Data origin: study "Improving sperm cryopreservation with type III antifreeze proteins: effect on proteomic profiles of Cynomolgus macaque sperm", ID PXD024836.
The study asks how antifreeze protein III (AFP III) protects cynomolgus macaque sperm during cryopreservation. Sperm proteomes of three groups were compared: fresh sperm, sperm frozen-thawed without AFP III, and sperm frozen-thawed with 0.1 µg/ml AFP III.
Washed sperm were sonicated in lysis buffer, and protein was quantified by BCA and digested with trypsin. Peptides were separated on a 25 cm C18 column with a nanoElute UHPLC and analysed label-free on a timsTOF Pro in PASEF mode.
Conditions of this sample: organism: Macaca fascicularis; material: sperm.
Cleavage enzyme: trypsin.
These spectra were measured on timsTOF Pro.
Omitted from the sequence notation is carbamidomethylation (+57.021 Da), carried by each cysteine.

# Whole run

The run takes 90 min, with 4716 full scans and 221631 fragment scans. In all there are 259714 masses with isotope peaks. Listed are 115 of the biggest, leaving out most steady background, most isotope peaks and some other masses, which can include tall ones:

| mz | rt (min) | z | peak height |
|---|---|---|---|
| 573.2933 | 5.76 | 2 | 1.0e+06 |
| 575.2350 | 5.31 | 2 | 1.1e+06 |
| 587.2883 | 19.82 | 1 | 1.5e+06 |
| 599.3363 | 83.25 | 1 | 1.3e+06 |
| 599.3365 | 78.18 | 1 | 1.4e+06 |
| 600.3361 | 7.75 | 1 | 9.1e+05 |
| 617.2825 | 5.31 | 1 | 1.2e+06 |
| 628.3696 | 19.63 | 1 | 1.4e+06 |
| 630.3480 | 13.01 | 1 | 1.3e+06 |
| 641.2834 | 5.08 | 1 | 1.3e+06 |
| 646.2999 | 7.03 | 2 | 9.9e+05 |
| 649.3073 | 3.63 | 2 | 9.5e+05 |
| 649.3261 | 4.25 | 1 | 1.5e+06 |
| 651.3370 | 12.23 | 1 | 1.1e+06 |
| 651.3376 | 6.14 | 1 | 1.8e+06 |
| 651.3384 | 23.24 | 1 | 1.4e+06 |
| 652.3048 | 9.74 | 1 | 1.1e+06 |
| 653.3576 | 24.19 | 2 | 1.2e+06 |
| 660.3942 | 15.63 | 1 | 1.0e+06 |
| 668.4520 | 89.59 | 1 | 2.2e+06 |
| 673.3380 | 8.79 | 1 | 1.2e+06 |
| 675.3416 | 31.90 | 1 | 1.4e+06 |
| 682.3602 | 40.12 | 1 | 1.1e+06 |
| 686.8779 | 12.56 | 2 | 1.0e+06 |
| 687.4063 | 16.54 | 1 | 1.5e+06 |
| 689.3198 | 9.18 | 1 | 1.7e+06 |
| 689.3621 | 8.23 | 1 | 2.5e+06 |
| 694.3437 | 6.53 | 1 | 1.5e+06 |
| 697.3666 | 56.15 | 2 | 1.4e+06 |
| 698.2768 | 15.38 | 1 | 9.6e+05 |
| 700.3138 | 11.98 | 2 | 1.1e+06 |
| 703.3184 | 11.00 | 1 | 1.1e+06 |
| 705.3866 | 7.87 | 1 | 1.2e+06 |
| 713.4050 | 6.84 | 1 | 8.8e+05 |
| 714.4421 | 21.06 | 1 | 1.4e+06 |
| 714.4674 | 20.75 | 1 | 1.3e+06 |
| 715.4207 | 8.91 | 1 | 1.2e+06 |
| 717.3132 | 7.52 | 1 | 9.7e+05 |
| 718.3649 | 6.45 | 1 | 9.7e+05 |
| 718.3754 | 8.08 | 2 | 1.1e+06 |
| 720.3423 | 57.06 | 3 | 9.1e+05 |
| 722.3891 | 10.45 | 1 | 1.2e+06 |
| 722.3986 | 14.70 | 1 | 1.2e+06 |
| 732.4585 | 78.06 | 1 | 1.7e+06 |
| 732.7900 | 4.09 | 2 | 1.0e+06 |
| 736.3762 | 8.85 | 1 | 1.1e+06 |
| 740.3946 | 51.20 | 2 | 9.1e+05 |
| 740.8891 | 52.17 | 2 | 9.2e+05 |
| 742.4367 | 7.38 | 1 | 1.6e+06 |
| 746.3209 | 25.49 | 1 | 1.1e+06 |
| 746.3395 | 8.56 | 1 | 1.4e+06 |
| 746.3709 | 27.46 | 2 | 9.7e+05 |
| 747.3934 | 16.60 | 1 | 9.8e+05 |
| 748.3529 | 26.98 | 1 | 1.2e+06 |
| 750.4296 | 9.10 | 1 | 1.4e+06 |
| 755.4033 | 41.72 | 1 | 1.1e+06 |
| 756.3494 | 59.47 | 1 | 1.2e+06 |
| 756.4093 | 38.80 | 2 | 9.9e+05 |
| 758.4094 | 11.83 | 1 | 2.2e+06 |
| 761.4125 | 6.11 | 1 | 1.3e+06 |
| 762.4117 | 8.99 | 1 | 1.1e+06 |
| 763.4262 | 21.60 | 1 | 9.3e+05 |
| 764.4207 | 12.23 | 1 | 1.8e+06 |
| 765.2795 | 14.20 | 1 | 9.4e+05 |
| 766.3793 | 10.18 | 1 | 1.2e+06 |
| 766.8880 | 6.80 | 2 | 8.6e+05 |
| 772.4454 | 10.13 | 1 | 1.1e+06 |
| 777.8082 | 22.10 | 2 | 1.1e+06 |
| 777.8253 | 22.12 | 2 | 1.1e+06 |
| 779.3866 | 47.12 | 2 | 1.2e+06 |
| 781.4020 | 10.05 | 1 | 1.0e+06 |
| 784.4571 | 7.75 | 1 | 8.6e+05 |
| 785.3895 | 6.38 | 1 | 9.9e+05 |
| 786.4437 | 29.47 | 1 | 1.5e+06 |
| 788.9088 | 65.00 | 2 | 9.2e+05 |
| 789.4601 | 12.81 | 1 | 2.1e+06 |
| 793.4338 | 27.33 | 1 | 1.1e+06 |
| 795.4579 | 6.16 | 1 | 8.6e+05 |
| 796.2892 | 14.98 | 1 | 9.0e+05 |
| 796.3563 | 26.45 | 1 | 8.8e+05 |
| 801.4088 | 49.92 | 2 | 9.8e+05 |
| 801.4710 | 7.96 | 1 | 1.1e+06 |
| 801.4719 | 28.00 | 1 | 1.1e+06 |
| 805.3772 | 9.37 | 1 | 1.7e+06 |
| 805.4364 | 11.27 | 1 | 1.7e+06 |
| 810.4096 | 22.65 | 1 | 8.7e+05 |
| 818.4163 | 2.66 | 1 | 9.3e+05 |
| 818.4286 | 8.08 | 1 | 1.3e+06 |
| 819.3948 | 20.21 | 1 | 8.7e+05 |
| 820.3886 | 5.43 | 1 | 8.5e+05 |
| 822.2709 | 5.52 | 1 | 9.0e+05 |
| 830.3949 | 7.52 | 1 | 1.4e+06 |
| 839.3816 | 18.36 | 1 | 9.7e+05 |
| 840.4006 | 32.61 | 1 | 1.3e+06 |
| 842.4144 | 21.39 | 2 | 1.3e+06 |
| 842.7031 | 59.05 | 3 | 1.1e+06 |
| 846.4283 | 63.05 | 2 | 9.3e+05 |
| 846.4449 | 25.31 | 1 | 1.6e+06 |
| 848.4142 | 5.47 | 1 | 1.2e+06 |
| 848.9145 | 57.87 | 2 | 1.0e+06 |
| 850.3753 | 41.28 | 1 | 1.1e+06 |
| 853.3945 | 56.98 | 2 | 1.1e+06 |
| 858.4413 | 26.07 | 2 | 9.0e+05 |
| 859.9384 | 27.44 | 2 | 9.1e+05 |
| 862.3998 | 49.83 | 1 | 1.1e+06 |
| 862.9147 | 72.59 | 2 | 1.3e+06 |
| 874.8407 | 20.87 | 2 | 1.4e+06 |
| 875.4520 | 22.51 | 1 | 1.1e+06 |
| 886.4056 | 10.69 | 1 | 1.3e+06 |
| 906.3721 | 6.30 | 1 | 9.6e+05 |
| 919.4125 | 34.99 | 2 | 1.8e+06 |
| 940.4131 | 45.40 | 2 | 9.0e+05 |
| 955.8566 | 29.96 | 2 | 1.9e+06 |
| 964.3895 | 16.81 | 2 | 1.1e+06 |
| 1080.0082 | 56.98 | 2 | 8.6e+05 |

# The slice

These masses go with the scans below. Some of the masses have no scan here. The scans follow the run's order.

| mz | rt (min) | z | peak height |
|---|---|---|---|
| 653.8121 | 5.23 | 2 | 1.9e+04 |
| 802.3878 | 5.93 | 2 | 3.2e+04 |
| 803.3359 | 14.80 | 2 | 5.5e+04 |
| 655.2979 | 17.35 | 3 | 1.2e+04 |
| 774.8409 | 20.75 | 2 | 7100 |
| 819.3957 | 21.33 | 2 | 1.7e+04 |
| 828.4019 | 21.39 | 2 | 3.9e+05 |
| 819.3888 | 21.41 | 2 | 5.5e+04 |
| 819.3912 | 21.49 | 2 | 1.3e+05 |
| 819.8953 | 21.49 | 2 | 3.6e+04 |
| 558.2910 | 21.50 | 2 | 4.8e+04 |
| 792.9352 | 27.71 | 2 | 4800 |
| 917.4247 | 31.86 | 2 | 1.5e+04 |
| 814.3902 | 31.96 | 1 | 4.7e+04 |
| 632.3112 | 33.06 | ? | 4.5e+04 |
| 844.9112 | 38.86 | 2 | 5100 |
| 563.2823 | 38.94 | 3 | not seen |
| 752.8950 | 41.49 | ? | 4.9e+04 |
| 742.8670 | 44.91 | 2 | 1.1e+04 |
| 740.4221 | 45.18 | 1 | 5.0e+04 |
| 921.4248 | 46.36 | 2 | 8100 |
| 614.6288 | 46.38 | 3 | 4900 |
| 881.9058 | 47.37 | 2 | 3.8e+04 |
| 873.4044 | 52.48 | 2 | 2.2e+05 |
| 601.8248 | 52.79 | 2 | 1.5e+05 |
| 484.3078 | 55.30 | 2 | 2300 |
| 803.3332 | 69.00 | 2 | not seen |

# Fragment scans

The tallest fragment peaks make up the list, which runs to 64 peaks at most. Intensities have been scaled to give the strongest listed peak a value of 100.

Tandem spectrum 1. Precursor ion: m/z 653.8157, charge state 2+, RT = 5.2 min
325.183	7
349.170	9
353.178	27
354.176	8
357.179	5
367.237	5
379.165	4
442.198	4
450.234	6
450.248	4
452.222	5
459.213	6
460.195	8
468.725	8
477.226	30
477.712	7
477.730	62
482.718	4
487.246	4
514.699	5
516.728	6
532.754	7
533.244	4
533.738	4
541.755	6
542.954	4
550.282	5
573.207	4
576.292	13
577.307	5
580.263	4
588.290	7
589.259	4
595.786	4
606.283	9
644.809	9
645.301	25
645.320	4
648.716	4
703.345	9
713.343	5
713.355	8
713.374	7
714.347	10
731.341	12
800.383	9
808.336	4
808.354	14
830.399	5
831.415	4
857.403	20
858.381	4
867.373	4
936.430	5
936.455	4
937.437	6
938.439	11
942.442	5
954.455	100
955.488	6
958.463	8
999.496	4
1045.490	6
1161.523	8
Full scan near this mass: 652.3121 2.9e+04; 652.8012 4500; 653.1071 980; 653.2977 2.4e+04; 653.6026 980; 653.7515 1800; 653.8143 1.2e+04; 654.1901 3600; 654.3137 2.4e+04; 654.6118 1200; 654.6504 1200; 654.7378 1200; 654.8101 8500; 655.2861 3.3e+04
Plausible peptides:
- [Glu->pyro-Glu]-ELQPGSHVQSDK [0.75]
Fragment matches: 349.170 = y3, 477.226 = y4, 576.292 = y5, 713.355 = y6, 357.179 = y6++, 800.383 = y7, 857.403 = y8, 954.455 = y9, 477.730 = y9++, 541.755 = y10++, 353.178 = b3, 450.234 = b4, 731.341 = b7, 830.399 = b8, 958.463 = b9, 1045.490 = b10, 459.213 = y4-H2O, 460.195 = y4-NH3, 936.455 = y9-H2O, 937.437 = y9-NH3, 468.725 = y9-H2O++, 532.754 = y10-H2O++, 533.244 = y10-NH3++, 325.183 = a3, 703.345 = a7, 644.809 = precursor-H2O++, 645.301 = precursor-NH3++, 452.222 = internal SHVQ

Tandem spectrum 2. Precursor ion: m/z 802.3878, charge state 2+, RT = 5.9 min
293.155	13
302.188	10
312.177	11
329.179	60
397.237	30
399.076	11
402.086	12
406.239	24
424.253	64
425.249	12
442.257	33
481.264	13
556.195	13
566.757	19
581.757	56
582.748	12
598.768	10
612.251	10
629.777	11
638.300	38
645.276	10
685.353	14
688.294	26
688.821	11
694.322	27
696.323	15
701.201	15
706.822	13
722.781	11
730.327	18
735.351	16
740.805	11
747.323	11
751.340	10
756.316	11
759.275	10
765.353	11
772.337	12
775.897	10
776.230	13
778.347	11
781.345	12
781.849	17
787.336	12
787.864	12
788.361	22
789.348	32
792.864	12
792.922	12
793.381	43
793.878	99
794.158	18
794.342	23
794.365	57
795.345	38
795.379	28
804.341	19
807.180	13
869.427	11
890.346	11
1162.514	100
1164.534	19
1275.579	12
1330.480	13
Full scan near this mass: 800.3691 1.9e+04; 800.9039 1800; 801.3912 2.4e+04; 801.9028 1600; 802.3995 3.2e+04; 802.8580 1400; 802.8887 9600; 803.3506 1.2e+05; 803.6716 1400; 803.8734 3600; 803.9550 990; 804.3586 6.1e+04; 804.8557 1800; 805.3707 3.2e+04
Plausible peptides:
- QVTIPSQDQEHGHK [0.55]
Fragment matches: 735.351 = y6, 1162.514 = y10, 581.757 = y10++, 638.300 = y11++, 688.821 = y12++, 329.179 = b3, 442.257 = b4, 869.427 = b8, 424.253 = b4-H2O, 793.381 = precursor-H2O++, 793.878 = precursor-NH3++

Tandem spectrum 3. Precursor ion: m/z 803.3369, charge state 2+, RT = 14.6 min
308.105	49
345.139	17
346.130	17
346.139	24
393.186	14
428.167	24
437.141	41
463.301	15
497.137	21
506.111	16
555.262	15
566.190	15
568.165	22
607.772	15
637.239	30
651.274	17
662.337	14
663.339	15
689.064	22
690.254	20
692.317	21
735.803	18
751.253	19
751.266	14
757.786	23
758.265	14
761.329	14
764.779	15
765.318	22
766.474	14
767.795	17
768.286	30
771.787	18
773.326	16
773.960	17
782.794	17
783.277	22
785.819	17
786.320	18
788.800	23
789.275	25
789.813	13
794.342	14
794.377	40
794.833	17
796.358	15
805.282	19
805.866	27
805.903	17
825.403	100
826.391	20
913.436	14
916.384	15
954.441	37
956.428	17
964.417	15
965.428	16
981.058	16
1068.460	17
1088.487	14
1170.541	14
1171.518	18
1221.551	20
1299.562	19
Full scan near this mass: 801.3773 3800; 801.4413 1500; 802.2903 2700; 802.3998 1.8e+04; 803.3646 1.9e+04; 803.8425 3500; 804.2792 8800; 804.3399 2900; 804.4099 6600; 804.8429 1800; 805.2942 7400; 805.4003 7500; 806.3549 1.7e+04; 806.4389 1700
Plausible peptides:
- FCETNEYGGNSLSK [0.80]
Fragment matches: 662.337 = y7, 825.403 = y8, 954.441 = y9, 308.105 = b2, 437.141 = b3, 794.342 = precursor-H2O++, 794.833 = precursor-NH3++, 345.139 = internal ETN

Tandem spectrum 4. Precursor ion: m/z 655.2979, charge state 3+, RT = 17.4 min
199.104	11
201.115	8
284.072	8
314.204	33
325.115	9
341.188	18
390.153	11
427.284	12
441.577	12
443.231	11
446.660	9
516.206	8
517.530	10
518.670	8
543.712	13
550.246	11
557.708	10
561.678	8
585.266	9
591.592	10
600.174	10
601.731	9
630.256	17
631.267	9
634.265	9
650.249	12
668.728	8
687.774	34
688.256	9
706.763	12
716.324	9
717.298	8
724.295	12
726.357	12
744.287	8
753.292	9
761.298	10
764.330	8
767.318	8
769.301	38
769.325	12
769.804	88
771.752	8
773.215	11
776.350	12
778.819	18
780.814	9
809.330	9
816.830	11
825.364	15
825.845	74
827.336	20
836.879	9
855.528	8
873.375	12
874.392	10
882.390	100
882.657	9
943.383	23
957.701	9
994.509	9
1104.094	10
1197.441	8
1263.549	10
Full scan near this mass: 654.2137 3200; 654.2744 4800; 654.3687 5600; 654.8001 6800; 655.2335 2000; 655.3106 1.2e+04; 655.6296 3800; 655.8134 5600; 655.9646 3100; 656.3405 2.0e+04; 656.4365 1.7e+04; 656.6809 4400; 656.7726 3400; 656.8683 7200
Plausible peptides:
- SILLYDCRPEESCHGK [0.99]
Fragment matches: 341.188 = y3, 717.298 = y6, 943.383 = y8, 550.246 = y9++, 630.256 = y10++, 687.774 = y11++, 769.301 = y12++, 825.845 = y13++, 882.390 = y14++, 314.204 = b3, 427.284 = b4, 816.830 = y13-H2O++, 873.375 = y14-H2O++

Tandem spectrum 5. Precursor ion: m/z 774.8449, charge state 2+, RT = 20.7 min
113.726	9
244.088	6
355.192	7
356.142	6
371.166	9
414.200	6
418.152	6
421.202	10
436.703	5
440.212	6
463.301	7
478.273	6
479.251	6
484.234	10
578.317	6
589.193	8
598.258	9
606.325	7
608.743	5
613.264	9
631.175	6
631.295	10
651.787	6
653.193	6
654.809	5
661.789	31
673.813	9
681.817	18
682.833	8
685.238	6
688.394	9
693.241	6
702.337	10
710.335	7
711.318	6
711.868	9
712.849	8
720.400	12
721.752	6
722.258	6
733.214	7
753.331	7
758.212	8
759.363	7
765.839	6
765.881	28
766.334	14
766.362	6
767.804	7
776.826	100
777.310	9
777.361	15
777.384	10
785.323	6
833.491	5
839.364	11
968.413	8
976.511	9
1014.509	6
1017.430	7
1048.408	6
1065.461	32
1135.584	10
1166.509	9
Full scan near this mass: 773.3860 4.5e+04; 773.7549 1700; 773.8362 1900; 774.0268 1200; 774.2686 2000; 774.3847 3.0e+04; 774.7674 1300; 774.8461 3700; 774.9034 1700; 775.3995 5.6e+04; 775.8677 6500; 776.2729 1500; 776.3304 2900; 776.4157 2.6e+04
Plausible peptides:
- ADT[Dehydrated]LTPEECQQFK [0.30]
- AD[Dehydrated]TLTPEECQQFK [0.05]
Fragment matches, taking the likeliest candidate: 968.413 = y7, 1065.461 = y8, 1166.509 = y9, 681.817 = y11++, 484.234 = b5, 710.335 = b7, 839.364 = b8, 631.295 = y10-H2O++, 765.839 = precursor-H2O++, 766.334 = precursor-NH3++

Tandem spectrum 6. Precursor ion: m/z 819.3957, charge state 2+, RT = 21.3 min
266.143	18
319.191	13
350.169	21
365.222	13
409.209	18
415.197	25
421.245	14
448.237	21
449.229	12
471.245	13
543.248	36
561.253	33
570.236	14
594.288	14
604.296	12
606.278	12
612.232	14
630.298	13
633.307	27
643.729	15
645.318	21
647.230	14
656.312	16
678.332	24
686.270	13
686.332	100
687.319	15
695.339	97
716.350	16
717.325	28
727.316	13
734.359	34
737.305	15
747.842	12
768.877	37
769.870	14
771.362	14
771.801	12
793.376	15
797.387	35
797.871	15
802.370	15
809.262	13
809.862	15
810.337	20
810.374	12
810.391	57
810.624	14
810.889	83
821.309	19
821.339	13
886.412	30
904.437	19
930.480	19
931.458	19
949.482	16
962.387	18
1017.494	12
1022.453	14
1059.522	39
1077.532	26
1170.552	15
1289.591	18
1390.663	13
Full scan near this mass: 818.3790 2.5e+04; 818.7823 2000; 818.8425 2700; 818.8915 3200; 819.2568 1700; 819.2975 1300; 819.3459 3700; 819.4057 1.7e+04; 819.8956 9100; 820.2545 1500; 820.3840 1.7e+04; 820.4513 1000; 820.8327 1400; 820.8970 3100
Plausible peptides: no reliable match

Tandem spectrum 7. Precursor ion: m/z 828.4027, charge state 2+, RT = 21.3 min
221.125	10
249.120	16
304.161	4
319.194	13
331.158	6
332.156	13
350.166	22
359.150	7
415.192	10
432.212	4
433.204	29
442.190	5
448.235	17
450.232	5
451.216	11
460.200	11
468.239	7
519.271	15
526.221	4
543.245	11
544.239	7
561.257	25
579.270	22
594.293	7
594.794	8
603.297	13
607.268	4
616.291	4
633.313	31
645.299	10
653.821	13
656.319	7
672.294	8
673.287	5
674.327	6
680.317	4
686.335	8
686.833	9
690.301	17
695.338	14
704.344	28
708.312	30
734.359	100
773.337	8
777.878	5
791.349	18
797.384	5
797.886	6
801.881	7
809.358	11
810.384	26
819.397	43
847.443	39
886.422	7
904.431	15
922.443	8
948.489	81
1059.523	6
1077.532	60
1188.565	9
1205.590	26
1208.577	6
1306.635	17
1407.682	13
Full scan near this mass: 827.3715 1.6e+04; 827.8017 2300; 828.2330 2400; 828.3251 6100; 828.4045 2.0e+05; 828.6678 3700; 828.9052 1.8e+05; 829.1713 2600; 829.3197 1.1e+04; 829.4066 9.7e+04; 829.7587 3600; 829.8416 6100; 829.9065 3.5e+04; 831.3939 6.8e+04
Plausible peptides:
- TFTTQETITNAETAK [0.99]
Fragment matches: 319.194 = y3, 448.235 = y4, 519.271 = y5, 633.313 = y6, 734.359 = y7, 847.443 = y8, 948.489 = y9, 1077.532 = y10, 1205.590 = y11, 603.297 = y11++, 1306.635 = y12, 653.821 = y12++, 1407.682 = y13, 704.344 = y13++, 777.878 = y14++, 249.120 = b2, 350.166 = b3, 451.216 = b4, 579.270 = b5, 708.312 = b6, 809.358 = b7, 922.443 = b8, 1208.577 = b11, 616.291 = y6-NH3, 1059.523 = y10-H2O, 1188.565 = y11-NH3, 594.293 = y11-H2O++, 695.338 = y13-H2O++, 332.156 = b3-H2O, 433.204 = b4-H2O, 561.257 = b5-H2O, 690.301 = b6-H2O, 791.349 = b7-H2O, 904.431 = b8-H2O, 221.125 = a2, 680.317 = a6, 819.397 = precursor-H2O++, 331.158 = internal TTQ, 359.150 = internal TQE, 460.200 = internal TTQE, 594.794 = y11-H2O++ iso1

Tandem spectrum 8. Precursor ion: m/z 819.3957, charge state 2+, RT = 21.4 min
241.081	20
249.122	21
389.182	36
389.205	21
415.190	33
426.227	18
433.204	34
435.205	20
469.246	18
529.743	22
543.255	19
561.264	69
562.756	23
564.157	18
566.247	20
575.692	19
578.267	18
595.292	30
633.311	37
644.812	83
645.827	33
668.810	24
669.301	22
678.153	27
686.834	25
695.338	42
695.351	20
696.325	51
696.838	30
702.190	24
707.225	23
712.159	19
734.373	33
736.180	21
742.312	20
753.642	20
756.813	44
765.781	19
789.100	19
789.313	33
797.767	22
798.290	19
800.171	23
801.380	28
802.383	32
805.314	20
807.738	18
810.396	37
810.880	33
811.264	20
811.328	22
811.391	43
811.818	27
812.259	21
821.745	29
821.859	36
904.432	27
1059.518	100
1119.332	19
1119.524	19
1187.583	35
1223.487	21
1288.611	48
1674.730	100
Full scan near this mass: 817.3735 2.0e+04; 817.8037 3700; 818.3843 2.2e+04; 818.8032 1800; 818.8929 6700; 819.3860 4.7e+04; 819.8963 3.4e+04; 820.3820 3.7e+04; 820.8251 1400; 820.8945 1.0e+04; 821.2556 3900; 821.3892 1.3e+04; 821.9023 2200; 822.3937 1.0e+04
Plausible peptides:
- TFTTQET[Dehydrated]ITNAETAK [0.25]
- TFTTQE[Dehydrated]TITNAETAK [0.15]
Fragment matches, taking the likeliest candidate: 633.311 = y6, 734.373 = y7, 1059.518 = y10, 1187.583 = y11, 1288.611 = y12, 644.812 = y12++, 695.351 = y13++, 249.122 = b2, 904.432 = b8, 1119.524 = b10, 686.834 = y13-NH3++, 433.204 = b4-H2O, 561.264 = b5-H2O, 810.396 = precursor-H2O++, 810.880 = precursor-NH3++

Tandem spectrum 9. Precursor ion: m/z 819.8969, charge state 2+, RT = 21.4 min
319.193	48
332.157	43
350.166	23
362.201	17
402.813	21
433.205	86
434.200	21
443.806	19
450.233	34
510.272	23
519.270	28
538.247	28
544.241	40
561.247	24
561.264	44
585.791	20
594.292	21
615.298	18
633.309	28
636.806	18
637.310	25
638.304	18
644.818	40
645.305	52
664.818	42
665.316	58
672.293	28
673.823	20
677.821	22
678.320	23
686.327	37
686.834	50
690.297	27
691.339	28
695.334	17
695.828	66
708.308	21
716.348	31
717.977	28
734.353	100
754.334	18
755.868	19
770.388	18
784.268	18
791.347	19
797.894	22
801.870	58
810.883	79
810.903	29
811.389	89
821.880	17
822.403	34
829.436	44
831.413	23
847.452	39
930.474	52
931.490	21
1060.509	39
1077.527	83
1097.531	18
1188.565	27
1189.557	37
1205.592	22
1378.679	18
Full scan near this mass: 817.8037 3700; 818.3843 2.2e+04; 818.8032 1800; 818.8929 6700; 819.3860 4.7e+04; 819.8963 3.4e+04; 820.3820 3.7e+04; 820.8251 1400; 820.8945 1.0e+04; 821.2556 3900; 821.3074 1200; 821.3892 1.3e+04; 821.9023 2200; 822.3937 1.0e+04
Plausible peptides: unknown

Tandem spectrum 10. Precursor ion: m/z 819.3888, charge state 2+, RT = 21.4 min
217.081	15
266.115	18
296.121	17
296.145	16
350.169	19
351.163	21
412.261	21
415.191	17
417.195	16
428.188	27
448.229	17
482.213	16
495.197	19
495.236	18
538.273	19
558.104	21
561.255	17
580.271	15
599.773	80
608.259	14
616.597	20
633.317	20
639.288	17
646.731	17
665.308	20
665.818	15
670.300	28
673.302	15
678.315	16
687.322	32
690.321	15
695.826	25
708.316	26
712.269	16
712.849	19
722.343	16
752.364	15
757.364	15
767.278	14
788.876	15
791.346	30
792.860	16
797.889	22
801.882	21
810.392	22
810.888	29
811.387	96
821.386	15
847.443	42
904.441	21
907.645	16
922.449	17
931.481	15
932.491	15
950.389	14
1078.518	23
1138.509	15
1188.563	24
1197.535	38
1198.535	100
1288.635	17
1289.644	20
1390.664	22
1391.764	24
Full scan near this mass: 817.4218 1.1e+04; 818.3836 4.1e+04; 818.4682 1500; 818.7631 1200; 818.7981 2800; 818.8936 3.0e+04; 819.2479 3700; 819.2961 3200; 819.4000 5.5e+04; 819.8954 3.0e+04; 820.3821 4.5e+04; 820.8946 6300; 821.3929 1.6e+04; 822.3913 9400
Plausible peptides: unassigned

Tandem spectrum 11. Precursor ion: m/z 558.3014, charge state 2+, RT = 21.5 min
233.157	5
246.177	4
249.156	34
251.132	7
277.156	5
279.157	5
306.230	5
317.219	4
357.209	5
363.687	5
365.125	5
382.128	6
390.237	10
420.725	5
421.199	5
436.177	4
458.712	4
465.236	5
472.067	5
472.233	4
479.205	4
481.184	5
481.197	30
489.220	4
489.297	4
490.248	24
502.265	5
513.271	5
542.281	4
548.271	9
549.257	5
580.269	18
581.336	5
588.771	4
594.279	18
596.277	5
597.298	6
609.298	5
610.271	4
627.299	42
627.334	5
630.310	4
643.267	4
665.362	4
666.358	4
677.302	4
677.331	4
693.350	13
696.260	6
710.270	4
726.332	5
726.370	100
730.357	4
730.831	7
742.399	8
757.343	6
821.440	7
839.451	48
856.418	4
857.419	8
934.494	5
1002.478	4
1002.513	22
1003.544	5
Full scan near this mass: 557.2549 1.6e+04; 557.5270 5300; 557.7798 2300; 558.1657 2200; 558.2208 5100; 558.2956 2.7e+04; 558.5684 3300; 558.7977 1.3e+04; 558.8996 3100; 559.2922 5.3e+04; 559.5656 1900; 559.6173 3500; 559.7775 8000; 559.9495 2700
Plausible peptides:
- IYIVHDEVK [0.99]
Fragment matches: 246.177 = y2, 490.248 = y4, 627.299 = y5, 726.370 = y6, 363.687 = y6++, 839.451 = y7, 1002.513 = y8, 277.156 = b2, 390.237 = b3, 489.297 = b4, 357.209 = y3-H2O, 472.233 = y4-H2O, 609.298 = y5-H2O, 610.271 = y5-NH3, 821.440 = y7-H2O, 249.156 = a2, 382.128 = internal HDE, 465.236 = internal IVHD, 481.197 = internal VHDE

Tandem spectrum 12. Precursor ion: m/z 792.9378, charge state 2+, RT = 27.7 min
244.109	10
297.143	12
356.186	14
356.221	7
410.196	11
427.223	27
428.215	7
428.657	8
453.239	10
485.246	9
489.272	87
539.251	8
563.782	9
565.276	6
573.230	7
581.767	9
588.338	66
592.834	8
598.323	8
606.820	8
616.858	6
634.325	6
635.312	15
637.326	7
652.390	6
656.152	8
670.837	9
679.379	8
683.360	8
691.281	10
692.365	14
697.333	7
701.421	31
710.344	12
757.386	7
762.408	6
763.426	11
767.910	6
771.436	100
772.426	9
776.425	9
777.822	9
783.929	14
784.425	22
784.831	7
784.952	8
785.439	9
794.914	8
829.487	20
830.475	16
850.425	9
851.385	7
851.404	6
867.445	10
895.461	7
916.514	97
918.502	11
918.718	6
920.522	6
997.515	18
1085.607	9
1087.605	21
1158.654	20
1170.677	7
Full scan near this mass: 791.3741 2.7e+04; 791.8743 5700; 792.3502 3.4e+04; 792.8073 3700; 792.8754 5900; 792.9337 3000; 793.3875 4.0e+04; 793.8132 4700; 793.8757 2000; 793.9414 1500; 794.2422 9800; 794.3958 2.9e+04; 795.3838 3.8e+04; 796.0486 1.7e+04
Plausible peptides:
- AIGNAAK[Carbamyl]SQIVTNVR [0.90]
Fragment matches: 489.272 = y4, 588.338 = y5, 701.421 = y6, 829.487 = y7, 916.514 = y8, 1087.605 = y9, 1158.654 = y10, 356.186 = b4, 427.223 = b5, 997.515 = b10, 606.820 = y11-NH3++, 692.365 = y13-NH3++, 410.196 = b5-NH3, 783.929 = precursor-H2O++, 784.425 = precursor-NH3++

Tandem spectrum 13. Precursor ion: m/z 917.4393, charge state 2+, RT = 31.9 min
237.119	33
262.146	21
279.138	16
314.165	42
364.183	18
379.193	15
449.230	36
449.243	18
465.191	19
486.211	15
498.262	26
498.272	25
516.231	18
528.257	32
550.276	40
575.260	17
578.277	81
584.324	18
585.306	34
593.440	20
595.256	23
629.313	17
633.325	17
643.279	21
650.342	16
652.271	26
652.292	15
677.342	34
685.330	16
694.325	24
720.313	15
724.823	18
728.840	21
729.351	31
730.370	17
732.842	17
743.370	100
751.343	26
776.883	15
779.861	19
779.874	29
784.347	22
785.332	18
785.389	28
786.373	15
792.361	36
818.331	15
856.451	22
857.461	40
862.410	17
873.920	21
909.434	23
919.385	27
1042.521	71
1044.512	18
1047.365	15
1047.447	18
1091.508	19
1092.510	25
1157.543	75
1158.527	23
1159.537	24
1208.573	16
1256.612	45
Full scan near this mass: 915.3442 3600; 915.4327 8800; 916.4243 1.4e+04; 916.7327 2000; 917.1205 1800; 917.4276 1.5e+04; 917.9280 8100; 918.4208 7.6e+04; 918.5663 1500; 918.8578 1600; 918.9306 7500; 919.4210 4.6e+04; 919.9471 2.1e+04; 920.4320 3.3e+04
Plausible peptides:
- TYIAEVDGEISASHVSR [0.99]
Fragment matches: 262.146 = y2, 498.272 = y4, 585.306 = y5, 743.370 = y7, 856.451 = y8, 1042.521 = y10, 1157.543 = y11, 1256.612 = y12, 728.840 = y14++, 785.389 = y15++, 449.243 = b4, 578.277 = b5, 677.342 = b6, 792.361 = b7, 1091.508 = b10, 776.883 = y15-NH3++, 237.119 = a2, 314.165 = internal IAE, 1092.510 = b10 iso1

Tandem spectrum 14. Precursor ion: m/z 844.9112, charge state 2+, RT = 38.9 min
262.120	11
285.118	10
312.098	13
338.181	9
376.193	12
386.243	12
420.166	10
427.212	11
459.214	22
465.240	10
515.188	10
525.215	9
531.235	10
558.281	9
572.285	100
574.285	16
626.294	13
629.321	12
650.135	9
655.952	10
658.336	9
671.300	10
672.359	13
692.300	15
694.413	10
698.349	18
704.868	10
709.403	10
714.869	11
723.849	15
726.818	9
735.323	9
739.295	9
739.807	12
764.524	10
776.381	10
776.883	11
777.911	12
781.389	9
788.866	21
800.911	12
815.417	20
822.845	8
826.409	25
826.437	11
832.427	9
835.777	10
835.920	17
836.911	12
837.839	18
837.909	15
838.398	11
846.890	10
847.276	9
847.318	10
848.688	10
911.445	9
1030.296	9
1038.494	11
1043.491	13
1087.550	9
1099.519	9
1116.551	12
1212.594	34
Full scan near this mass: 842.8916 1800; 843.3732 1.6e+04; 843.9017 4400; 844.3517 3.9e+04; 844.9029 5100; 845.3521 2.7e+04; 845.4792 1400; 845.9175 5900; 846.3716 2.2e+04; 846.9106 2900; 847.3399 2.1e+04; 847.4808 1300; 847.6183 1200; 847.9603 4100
Plausible peptides:
- FNLTGLN[Deamidated]EQVPHYR [0.20]
- FNLTGLNEQ[Deamidated]VPHYR [0.10]
Fragment matches, taking the likeliest candidate: 338.181 = y2, 572.285 = y4, 1043.491 = y8, 262.120 = b2, 911.445 = y7-NH3, 629.321 = b6-NH3, 835.920 = precursor-H2O++

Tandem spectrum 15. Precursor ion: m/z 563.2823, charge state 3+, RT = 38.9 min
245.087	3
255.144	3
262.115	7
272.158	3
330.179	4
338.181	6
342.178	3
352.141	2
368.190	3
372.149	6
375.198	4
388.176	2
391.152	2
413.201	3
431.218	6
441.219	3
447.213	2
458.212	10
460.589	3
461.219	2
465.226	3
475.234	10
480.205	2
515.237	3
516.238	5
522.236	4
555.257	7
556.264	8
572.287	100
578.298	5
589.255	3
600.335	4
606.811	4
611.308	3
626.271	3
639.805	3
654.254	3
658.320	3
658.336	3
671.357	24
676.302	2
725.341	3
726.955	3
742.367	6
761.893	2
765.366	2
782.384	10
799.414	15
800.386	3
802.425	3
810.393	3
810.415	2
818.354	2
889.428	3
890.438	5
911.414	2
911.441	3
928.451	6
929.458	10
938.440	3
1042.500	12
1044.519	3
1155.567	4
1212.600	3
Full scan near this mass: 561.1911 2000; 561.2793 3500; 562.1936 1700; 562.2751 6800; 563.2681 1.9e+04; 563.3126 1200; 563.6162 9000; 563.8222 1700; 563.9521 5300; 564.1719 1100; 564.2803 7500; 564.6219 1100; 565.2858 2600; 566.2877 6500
Plausible peptides:
- FNLTGLNEQVPHYR [0.99]
Fragment matches: 338.181 = y2, 475.234 = y3, 572.287 = y4, 671.357 = y5, 799.414 = y6, 928.451 = y7, 1042.500 = y8, 1155.567 = y9, 578.298 = y9++, 1212.600 = y10, 606.811 = y10++, 262.115 = b2, 375.198 = b3, 889.428 = b8, 458.212 = y3-NH3, 555.257 = y4-NH3, 782.384 = y6-NH3, 911.441 = y7-NH3, 761.893 = y13-H2O++, 245.087 = b2-NH3, 516.238 = b5-NH3, 742.367 = b7-H2O, 272.158 = internal LTG, 372.149 = internal NEQ

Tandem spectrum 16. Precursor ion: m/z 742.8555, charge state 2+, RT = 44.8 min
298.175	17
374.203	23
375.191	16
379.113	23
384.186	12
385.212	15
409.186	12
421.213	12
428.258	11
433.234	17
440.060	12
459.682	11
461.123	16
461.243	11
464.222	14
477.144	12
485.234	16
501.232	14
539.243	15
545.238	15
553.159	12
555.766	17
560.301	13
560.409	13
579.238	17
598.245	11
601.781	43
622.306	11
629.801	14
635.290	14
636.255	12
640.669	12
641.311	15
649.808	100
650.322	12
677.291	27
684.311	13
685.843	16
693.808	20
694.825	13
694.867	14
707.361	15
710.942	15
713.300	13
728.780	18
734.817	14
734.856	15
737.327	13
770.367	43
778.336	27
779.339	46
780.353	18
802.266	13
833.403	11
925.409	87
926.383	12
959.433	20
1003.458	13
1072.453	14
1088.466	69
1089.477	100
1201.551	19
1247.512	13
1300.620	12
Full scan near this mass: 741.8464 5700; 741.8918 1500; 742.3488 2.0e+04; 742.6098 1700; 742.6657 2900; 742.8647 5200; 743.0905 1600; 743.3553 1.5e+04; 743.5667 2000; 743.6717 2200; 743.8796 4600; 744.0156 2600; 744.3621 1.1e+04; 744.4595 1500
Plausible peptides:
- VSPLYFTDCNLR [0.50]
- VSPIYFTDCNLR [0.50]
Fragment matches, taking the likeliest candidate: 677.291 = y5, 778.336 = y6, 925.409 = y7, 1088.466 = y8, 1201.551 = y9, 649.808 = y10++, 560.301 = b5, 707.361 = b6, 385.212 = y3-NH3, 545.238 = y4-NH3, 684.311 = y11-H2O++, 298.175 = internal SPL, 374.203 = internal PLY

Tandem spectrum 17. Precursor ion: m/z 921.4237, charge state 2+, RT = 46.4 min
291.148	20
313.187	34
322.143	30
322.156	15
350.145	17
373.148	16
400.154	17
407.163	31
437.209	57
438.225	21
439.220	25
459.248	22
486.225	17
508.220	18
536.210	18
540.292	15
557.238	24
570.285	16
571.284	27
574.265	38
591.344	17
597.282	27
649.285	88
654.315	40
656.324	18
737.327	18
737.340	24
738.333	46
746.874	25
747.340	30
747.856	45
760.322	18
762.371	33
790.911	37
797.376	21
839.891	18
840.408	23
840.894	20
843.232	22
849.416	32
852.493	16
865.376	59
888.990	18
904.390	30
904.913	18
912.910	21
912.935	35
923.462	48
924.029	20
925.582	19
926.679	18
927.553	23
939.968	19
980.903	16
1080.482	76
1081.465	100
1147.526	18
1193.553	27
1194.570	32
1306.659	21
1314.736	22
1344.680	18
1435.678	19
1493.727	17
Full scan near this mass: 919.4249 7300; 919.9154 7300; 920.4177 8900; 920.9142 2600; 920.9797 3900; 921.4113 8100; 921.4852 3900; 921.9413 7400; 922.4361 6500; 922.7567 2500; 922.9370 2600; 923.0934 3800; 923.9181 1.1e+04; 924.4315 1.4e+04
Plausible peptides:
- YWGEIISQQYHFDR [0.99]
Fragment matches: 437.209 = y3, 574.265 = y4, 737.327 = y5, 865.376 = y6, 1080.482 = y8, 1193.553 = y9, 597.282 = y9++, 1435.678 = y11, 839.891 = y13++, 350.145 = b2, 407.163 = b3, 536.210 = b4, 649.285 = b5, 762.371 = b6, 849.416 = b7, 557.238 = y4-NH3, 738.333 = y12-NH3++, 322.156 = a2, 912.910 = precursor-NH3++, 373.148 = internal WGE, 400.154 = internal HFD, 486.225 = internal WGEI

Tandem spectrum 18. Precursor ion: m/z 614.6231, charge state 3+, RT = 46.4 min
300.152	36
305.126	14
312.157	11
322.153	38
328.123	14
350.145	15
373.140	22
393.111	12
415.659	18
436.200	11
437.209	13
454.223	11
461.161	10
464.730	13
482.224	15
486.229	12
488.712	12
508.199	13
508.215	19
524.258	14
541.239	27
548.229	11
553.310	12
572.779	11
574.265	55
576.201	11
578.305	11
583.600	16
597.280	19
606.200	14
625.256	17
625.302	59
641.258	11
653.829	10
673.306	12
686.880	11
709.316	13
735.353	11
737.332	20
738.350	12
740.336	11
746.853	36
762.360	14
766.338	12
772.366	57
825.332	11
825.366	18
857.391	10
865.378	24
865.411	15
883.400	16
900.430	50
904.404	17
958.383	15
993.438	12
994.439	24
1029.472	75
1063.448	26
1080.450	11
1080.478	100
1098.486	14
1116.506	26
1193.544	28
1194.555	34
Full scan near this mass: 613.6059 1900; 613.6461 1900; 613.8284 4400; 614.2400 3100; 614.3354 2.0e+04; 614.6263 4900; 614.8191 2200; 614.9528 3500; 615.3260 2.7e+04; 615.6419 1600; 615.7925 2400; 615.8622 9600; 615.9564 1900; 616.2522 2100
The same neutral mass as scan 17, in a different charge state and at about the same time. Recurring here: scan 17's b6, y3, y4, y5, y6, y8, y9 and y9++.
Plausible peptides:
- YWGEIISQQYHFDR [0.99]
Fragment matches: 437.209 = y3, 574.265 = y4, 737.332 = y5, 865.378 = y6, 993.438 = y7, 1080.478 = y8, 1193.544 = y9, 597.280 = y9++, 653.829 = y10++, 746.853 = y12++, 350.145 = b2, 762.360 = b6, 488.712 = y7-NH3++, 1063.448 = y8-NH3, 738.350 = y12-NH3++, 825.366 = b13-H2O++, 322.153 = a2, 300.152 = internal GEI, 486.229 = internal WGEI, 1194.555 = y9 iso1

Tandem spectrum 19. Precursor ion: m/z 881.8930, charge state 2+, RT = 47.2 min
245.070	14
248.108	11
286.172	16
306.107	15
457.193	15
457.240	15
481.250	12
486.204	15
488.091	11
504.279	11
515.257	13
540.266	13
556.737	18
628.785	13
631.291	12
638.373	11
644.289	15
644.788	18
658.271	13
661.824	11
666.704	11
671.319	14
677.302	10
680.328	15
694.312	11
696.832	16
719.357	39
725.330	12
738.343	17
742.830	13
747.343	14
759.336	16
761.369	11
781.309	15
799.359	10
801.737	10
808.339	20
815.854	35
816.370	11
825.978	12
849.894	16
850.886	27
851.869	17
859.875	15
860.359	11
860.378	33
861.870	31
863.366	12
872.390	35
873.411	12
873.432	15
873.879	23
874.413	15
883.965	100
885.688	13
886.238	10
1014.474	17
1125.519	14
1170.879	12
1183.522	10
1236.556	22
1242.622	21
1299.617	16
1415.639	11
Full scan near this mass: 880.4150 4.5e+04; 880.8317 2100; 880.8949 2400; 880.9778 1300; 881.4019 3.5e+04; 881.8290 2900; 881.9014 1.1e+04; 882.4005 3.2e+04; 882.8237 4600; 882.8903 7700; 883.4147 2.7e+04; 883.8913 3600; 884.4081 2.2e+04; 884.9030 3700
Plausible peptides:
- SM[Oxidation]AASGN[Deamidated]LGHTPFVDEL [0.65]
Fragment matches: 719.357 = y6, 1014.474 = y9, 1242.622 = y11, 1299.617 = y12, 306.107 = b3, 644.788 = b13++, 694.312 = b14++, 816.370 = b16++, 742.830 = b15-H2O++, 849.894 = precursor-CH4SO++

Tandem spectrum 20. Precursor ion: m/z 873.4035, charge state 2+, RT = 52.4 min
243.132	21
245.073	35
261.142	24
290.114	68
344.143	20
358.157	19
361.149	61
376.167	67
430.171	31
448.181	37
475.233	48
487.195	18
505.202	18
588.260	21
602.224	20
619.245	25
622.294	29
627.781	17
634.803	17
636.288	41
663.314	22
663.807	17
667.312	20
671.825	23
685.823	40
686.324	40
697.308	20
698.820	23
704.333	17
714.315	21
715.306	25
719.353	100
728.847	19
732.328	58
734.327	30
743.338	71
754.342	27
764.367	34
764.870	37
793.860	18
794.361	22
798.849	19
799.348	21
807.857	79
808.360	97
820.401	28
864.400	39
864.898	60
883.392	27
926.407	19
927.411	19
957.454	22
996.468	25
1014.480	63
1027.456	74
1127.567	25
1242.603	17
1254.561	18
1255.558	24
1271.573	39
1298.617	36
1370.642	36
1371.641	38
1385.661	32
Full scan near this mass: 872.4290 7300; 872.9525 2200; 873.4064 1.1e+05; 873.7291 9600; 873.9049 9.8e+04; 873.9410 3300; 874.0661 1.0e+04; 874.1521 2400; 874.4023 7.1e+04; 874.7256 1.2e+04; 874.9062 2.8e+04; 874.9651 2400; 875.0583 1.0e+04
Plausible peptides:
- SMAASGNLGHTPFVDEL [0.99]
Fragment matches: 261.142 = y2, 376.167 = y3, 475.233 = y4, 622.294 = y5, 719.353 = y6, 820.401 = y7, 957.454 = y8, 1014.480 = y9, 1127.567 = y10, 1298.617 = y12, 1385.661 = y13, 728.847 = y14++, 764.367 = y15++, 290.114 = b3, 361.149 = b4, 448.181 = b5, 505.202 = b6, 619.245 = b7, 732.328 = b8, 926.407 = b10, 1027.456 = b11, 1271.573 = b13, 636.288 = b13++, 1370.642 = b14, 685.823 = b14++, 743.338 = b15++, 807.857 = b16++, 243.132 = y2-H2O, 358.157 = y3-H2O, 996.468 = y9-H2O, 430.171 = b5-H2O, 487.195 = b6-H2O, 602.224 = b7-NH3, 714.315 = b8-H2O, 715.306 = b8-NH3, 627.781 = b13-NH3++, 734.327 = b15-H2O++, 798.849 = b16-H2O++, 799.348 = b16-NH3++, 704.333 = a8, 864.400 = precursor-H2O++, 864.898 = precursor-NH3++, 245.073 = internal DE, 344.143 = internal VDE, 588.260 = internal PFVDE, 686.324 = b14++ iso1, 764.870 = y15++ iso1, 808.360 = b16++ iso1, 927.411 = b10 iso1, 1371.641 = b14 iso1

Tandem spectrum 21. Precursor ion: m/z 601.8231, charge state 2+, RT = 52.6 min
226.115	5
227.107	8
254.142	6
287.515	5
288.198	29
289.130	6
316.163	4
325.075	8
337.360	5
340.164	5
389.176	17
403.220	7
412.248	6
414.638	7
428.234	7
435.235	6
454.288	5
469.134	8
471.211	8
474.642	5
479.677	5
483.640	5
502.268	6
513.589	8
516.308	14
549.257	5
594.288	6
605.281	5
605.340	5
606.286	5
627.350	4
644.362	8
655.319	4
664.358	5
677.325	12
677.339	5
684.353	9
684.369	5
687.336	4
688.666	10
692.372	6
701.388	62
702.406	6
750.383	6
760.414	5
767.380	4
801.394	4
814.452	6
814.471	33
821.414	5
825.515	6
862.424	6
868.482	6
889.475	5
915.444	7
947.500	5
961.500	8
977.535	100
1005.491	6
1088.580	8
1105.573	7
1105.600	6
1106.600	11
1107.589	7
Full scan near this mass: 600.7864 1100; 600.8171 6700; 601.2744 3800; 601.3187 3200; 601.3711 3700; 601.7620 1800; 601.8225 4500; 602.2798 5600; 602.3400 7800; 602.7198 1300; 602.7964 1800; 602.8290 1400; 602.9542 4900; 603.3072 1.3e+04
Plausible peptides:
- PQYLGQLDIR [0.99]
Fragment matches: 288.198 = y2, 403.220 = y3, 516.308 = y4, 644.362 = y5, 701.388 = y6, 814.471 = y7, 977.535 = y8, 1105.600 = y9, 226.115 = b2, 389.176 = b3, 502.268 = b4, 687.336 = b6, 915.444 = b8, 627.350 = y5-NH3, 684.369 = y6-NH3, 1088.580 = y9-NH3, 412.248 = internal LGQL

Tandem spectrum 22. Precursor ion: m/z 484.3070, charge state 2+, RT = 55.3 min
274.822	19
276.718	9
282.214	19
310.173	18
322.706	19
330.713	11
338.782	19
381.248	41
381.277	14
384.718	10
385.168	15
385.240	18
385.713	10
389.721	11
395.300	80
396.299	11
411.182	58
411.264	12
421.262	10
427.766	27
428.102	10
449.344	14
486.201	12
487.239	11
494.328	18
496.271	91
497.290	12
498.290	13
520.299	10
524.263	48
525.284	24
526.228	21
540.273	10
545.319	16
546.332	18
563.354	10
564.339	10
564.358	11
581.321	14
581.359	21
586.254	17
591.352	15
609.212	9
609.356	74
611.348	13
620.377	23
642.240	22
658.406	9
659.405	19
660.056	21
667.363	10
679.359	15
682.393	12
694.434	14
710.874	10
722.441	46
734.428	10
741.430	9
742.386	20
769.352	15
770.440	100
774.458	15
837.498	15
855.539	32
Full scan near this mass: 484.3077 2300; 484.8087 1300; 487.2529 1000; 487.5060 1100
Plausible peptides: no reliable match

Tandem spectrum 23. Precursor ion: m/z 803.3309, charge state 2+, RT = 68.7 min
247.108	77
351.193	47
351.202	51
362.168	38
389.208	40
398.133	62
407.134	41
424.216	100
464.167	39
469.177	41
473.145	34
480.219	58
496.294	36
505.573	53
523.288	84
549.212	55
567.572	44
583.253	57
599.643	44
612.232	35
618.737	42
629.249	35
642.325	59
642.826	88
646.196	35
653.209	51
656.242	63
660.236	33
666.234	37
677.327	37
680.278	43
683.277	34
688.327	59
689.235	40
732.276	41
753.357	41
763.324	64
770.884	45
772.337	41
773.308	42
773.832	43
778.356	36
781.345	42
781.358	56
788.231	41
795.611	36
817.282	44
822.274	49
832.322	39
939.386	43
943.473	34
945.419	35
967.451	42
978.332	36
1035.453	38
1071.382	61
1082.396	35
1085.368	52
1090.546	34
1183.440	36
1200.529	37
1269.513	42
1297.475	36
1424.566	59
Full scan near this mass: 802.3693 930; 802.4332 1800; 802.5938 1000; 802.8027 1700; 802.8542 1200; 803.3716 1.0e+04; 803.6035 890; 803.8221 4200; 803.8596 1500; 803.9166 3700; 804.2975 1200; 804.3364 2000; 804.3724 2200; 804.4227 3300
Plausible peptides:
- LFYVGDGANDFCPM [0.50]
Fragment matches: 247.108 = y2, 407.134 = y3, 424.216 = b3, 523.288 = b4, 677.327 = b6-H2O, 1035.453 = b10-NH3

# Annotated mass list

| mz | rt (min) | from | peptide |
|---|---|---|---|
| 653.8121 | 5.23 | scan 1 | [Glu->pyro-Glu]-ELQPGSHVQSDK (uncertain) |
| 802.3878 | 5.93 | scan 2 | QVTIPSQDQEHGHK (uncertain) |
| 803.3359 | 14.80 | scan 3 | FCETNEYGGNSLSK (uncertain) |
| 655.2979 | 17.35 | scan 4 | SILLYDCRPEESCHGK |
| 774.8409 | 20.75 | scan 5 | ADT[Dehydrated]LTPEECQQFK (only a guess) |
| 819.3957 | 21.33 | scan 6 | unassigned |
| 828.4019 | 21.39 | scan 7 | TFTTQETITNAETAK |
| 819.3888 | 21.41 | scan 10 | unassigned |
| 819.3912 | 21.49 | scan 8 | TFTTQET[Dehydrated]ITNAETAK (only a guess) |
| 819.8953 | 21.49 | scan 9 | unassigned |
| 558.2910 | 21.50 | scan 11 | IYIVHDEVK |
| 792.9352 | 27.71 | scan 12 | AIGNAAK[Carbamyl]SQIVTNVR |
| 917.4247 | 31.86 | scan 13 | TYIAEVDGEISASHVSR |
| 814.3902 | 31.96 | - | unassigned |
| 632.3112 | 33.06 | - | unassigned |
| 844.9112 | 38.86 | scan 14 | FNLTGLN[Deamidated]EQVPHYR (only a guess) |
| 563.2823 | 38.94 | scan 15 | FNLTGLNEQVPHYR |
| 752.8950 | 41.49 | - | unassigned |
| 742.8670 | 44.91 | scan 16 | VSPLYFTDCNLR (I or L uncertain) |
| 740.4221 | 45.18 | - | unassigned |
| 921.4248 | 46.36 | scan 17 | YWGEIISQQYHFDR |
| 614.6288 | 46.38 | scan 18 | YWGEIISQQYHFDR |
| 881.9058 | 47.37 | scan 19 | SM[Oxidation]AASGN[Deamidated]LGHTPFVDEL (uncertain) |
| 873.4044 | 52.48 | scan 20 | SMAASGNLGHTPFVDEL |
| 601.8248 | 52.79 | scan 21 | PQYLGQLDIR |
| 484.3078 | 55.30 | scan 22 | unassigned |
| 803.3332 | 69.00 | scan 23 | LFYVGDGANDFCPM (only a guess) |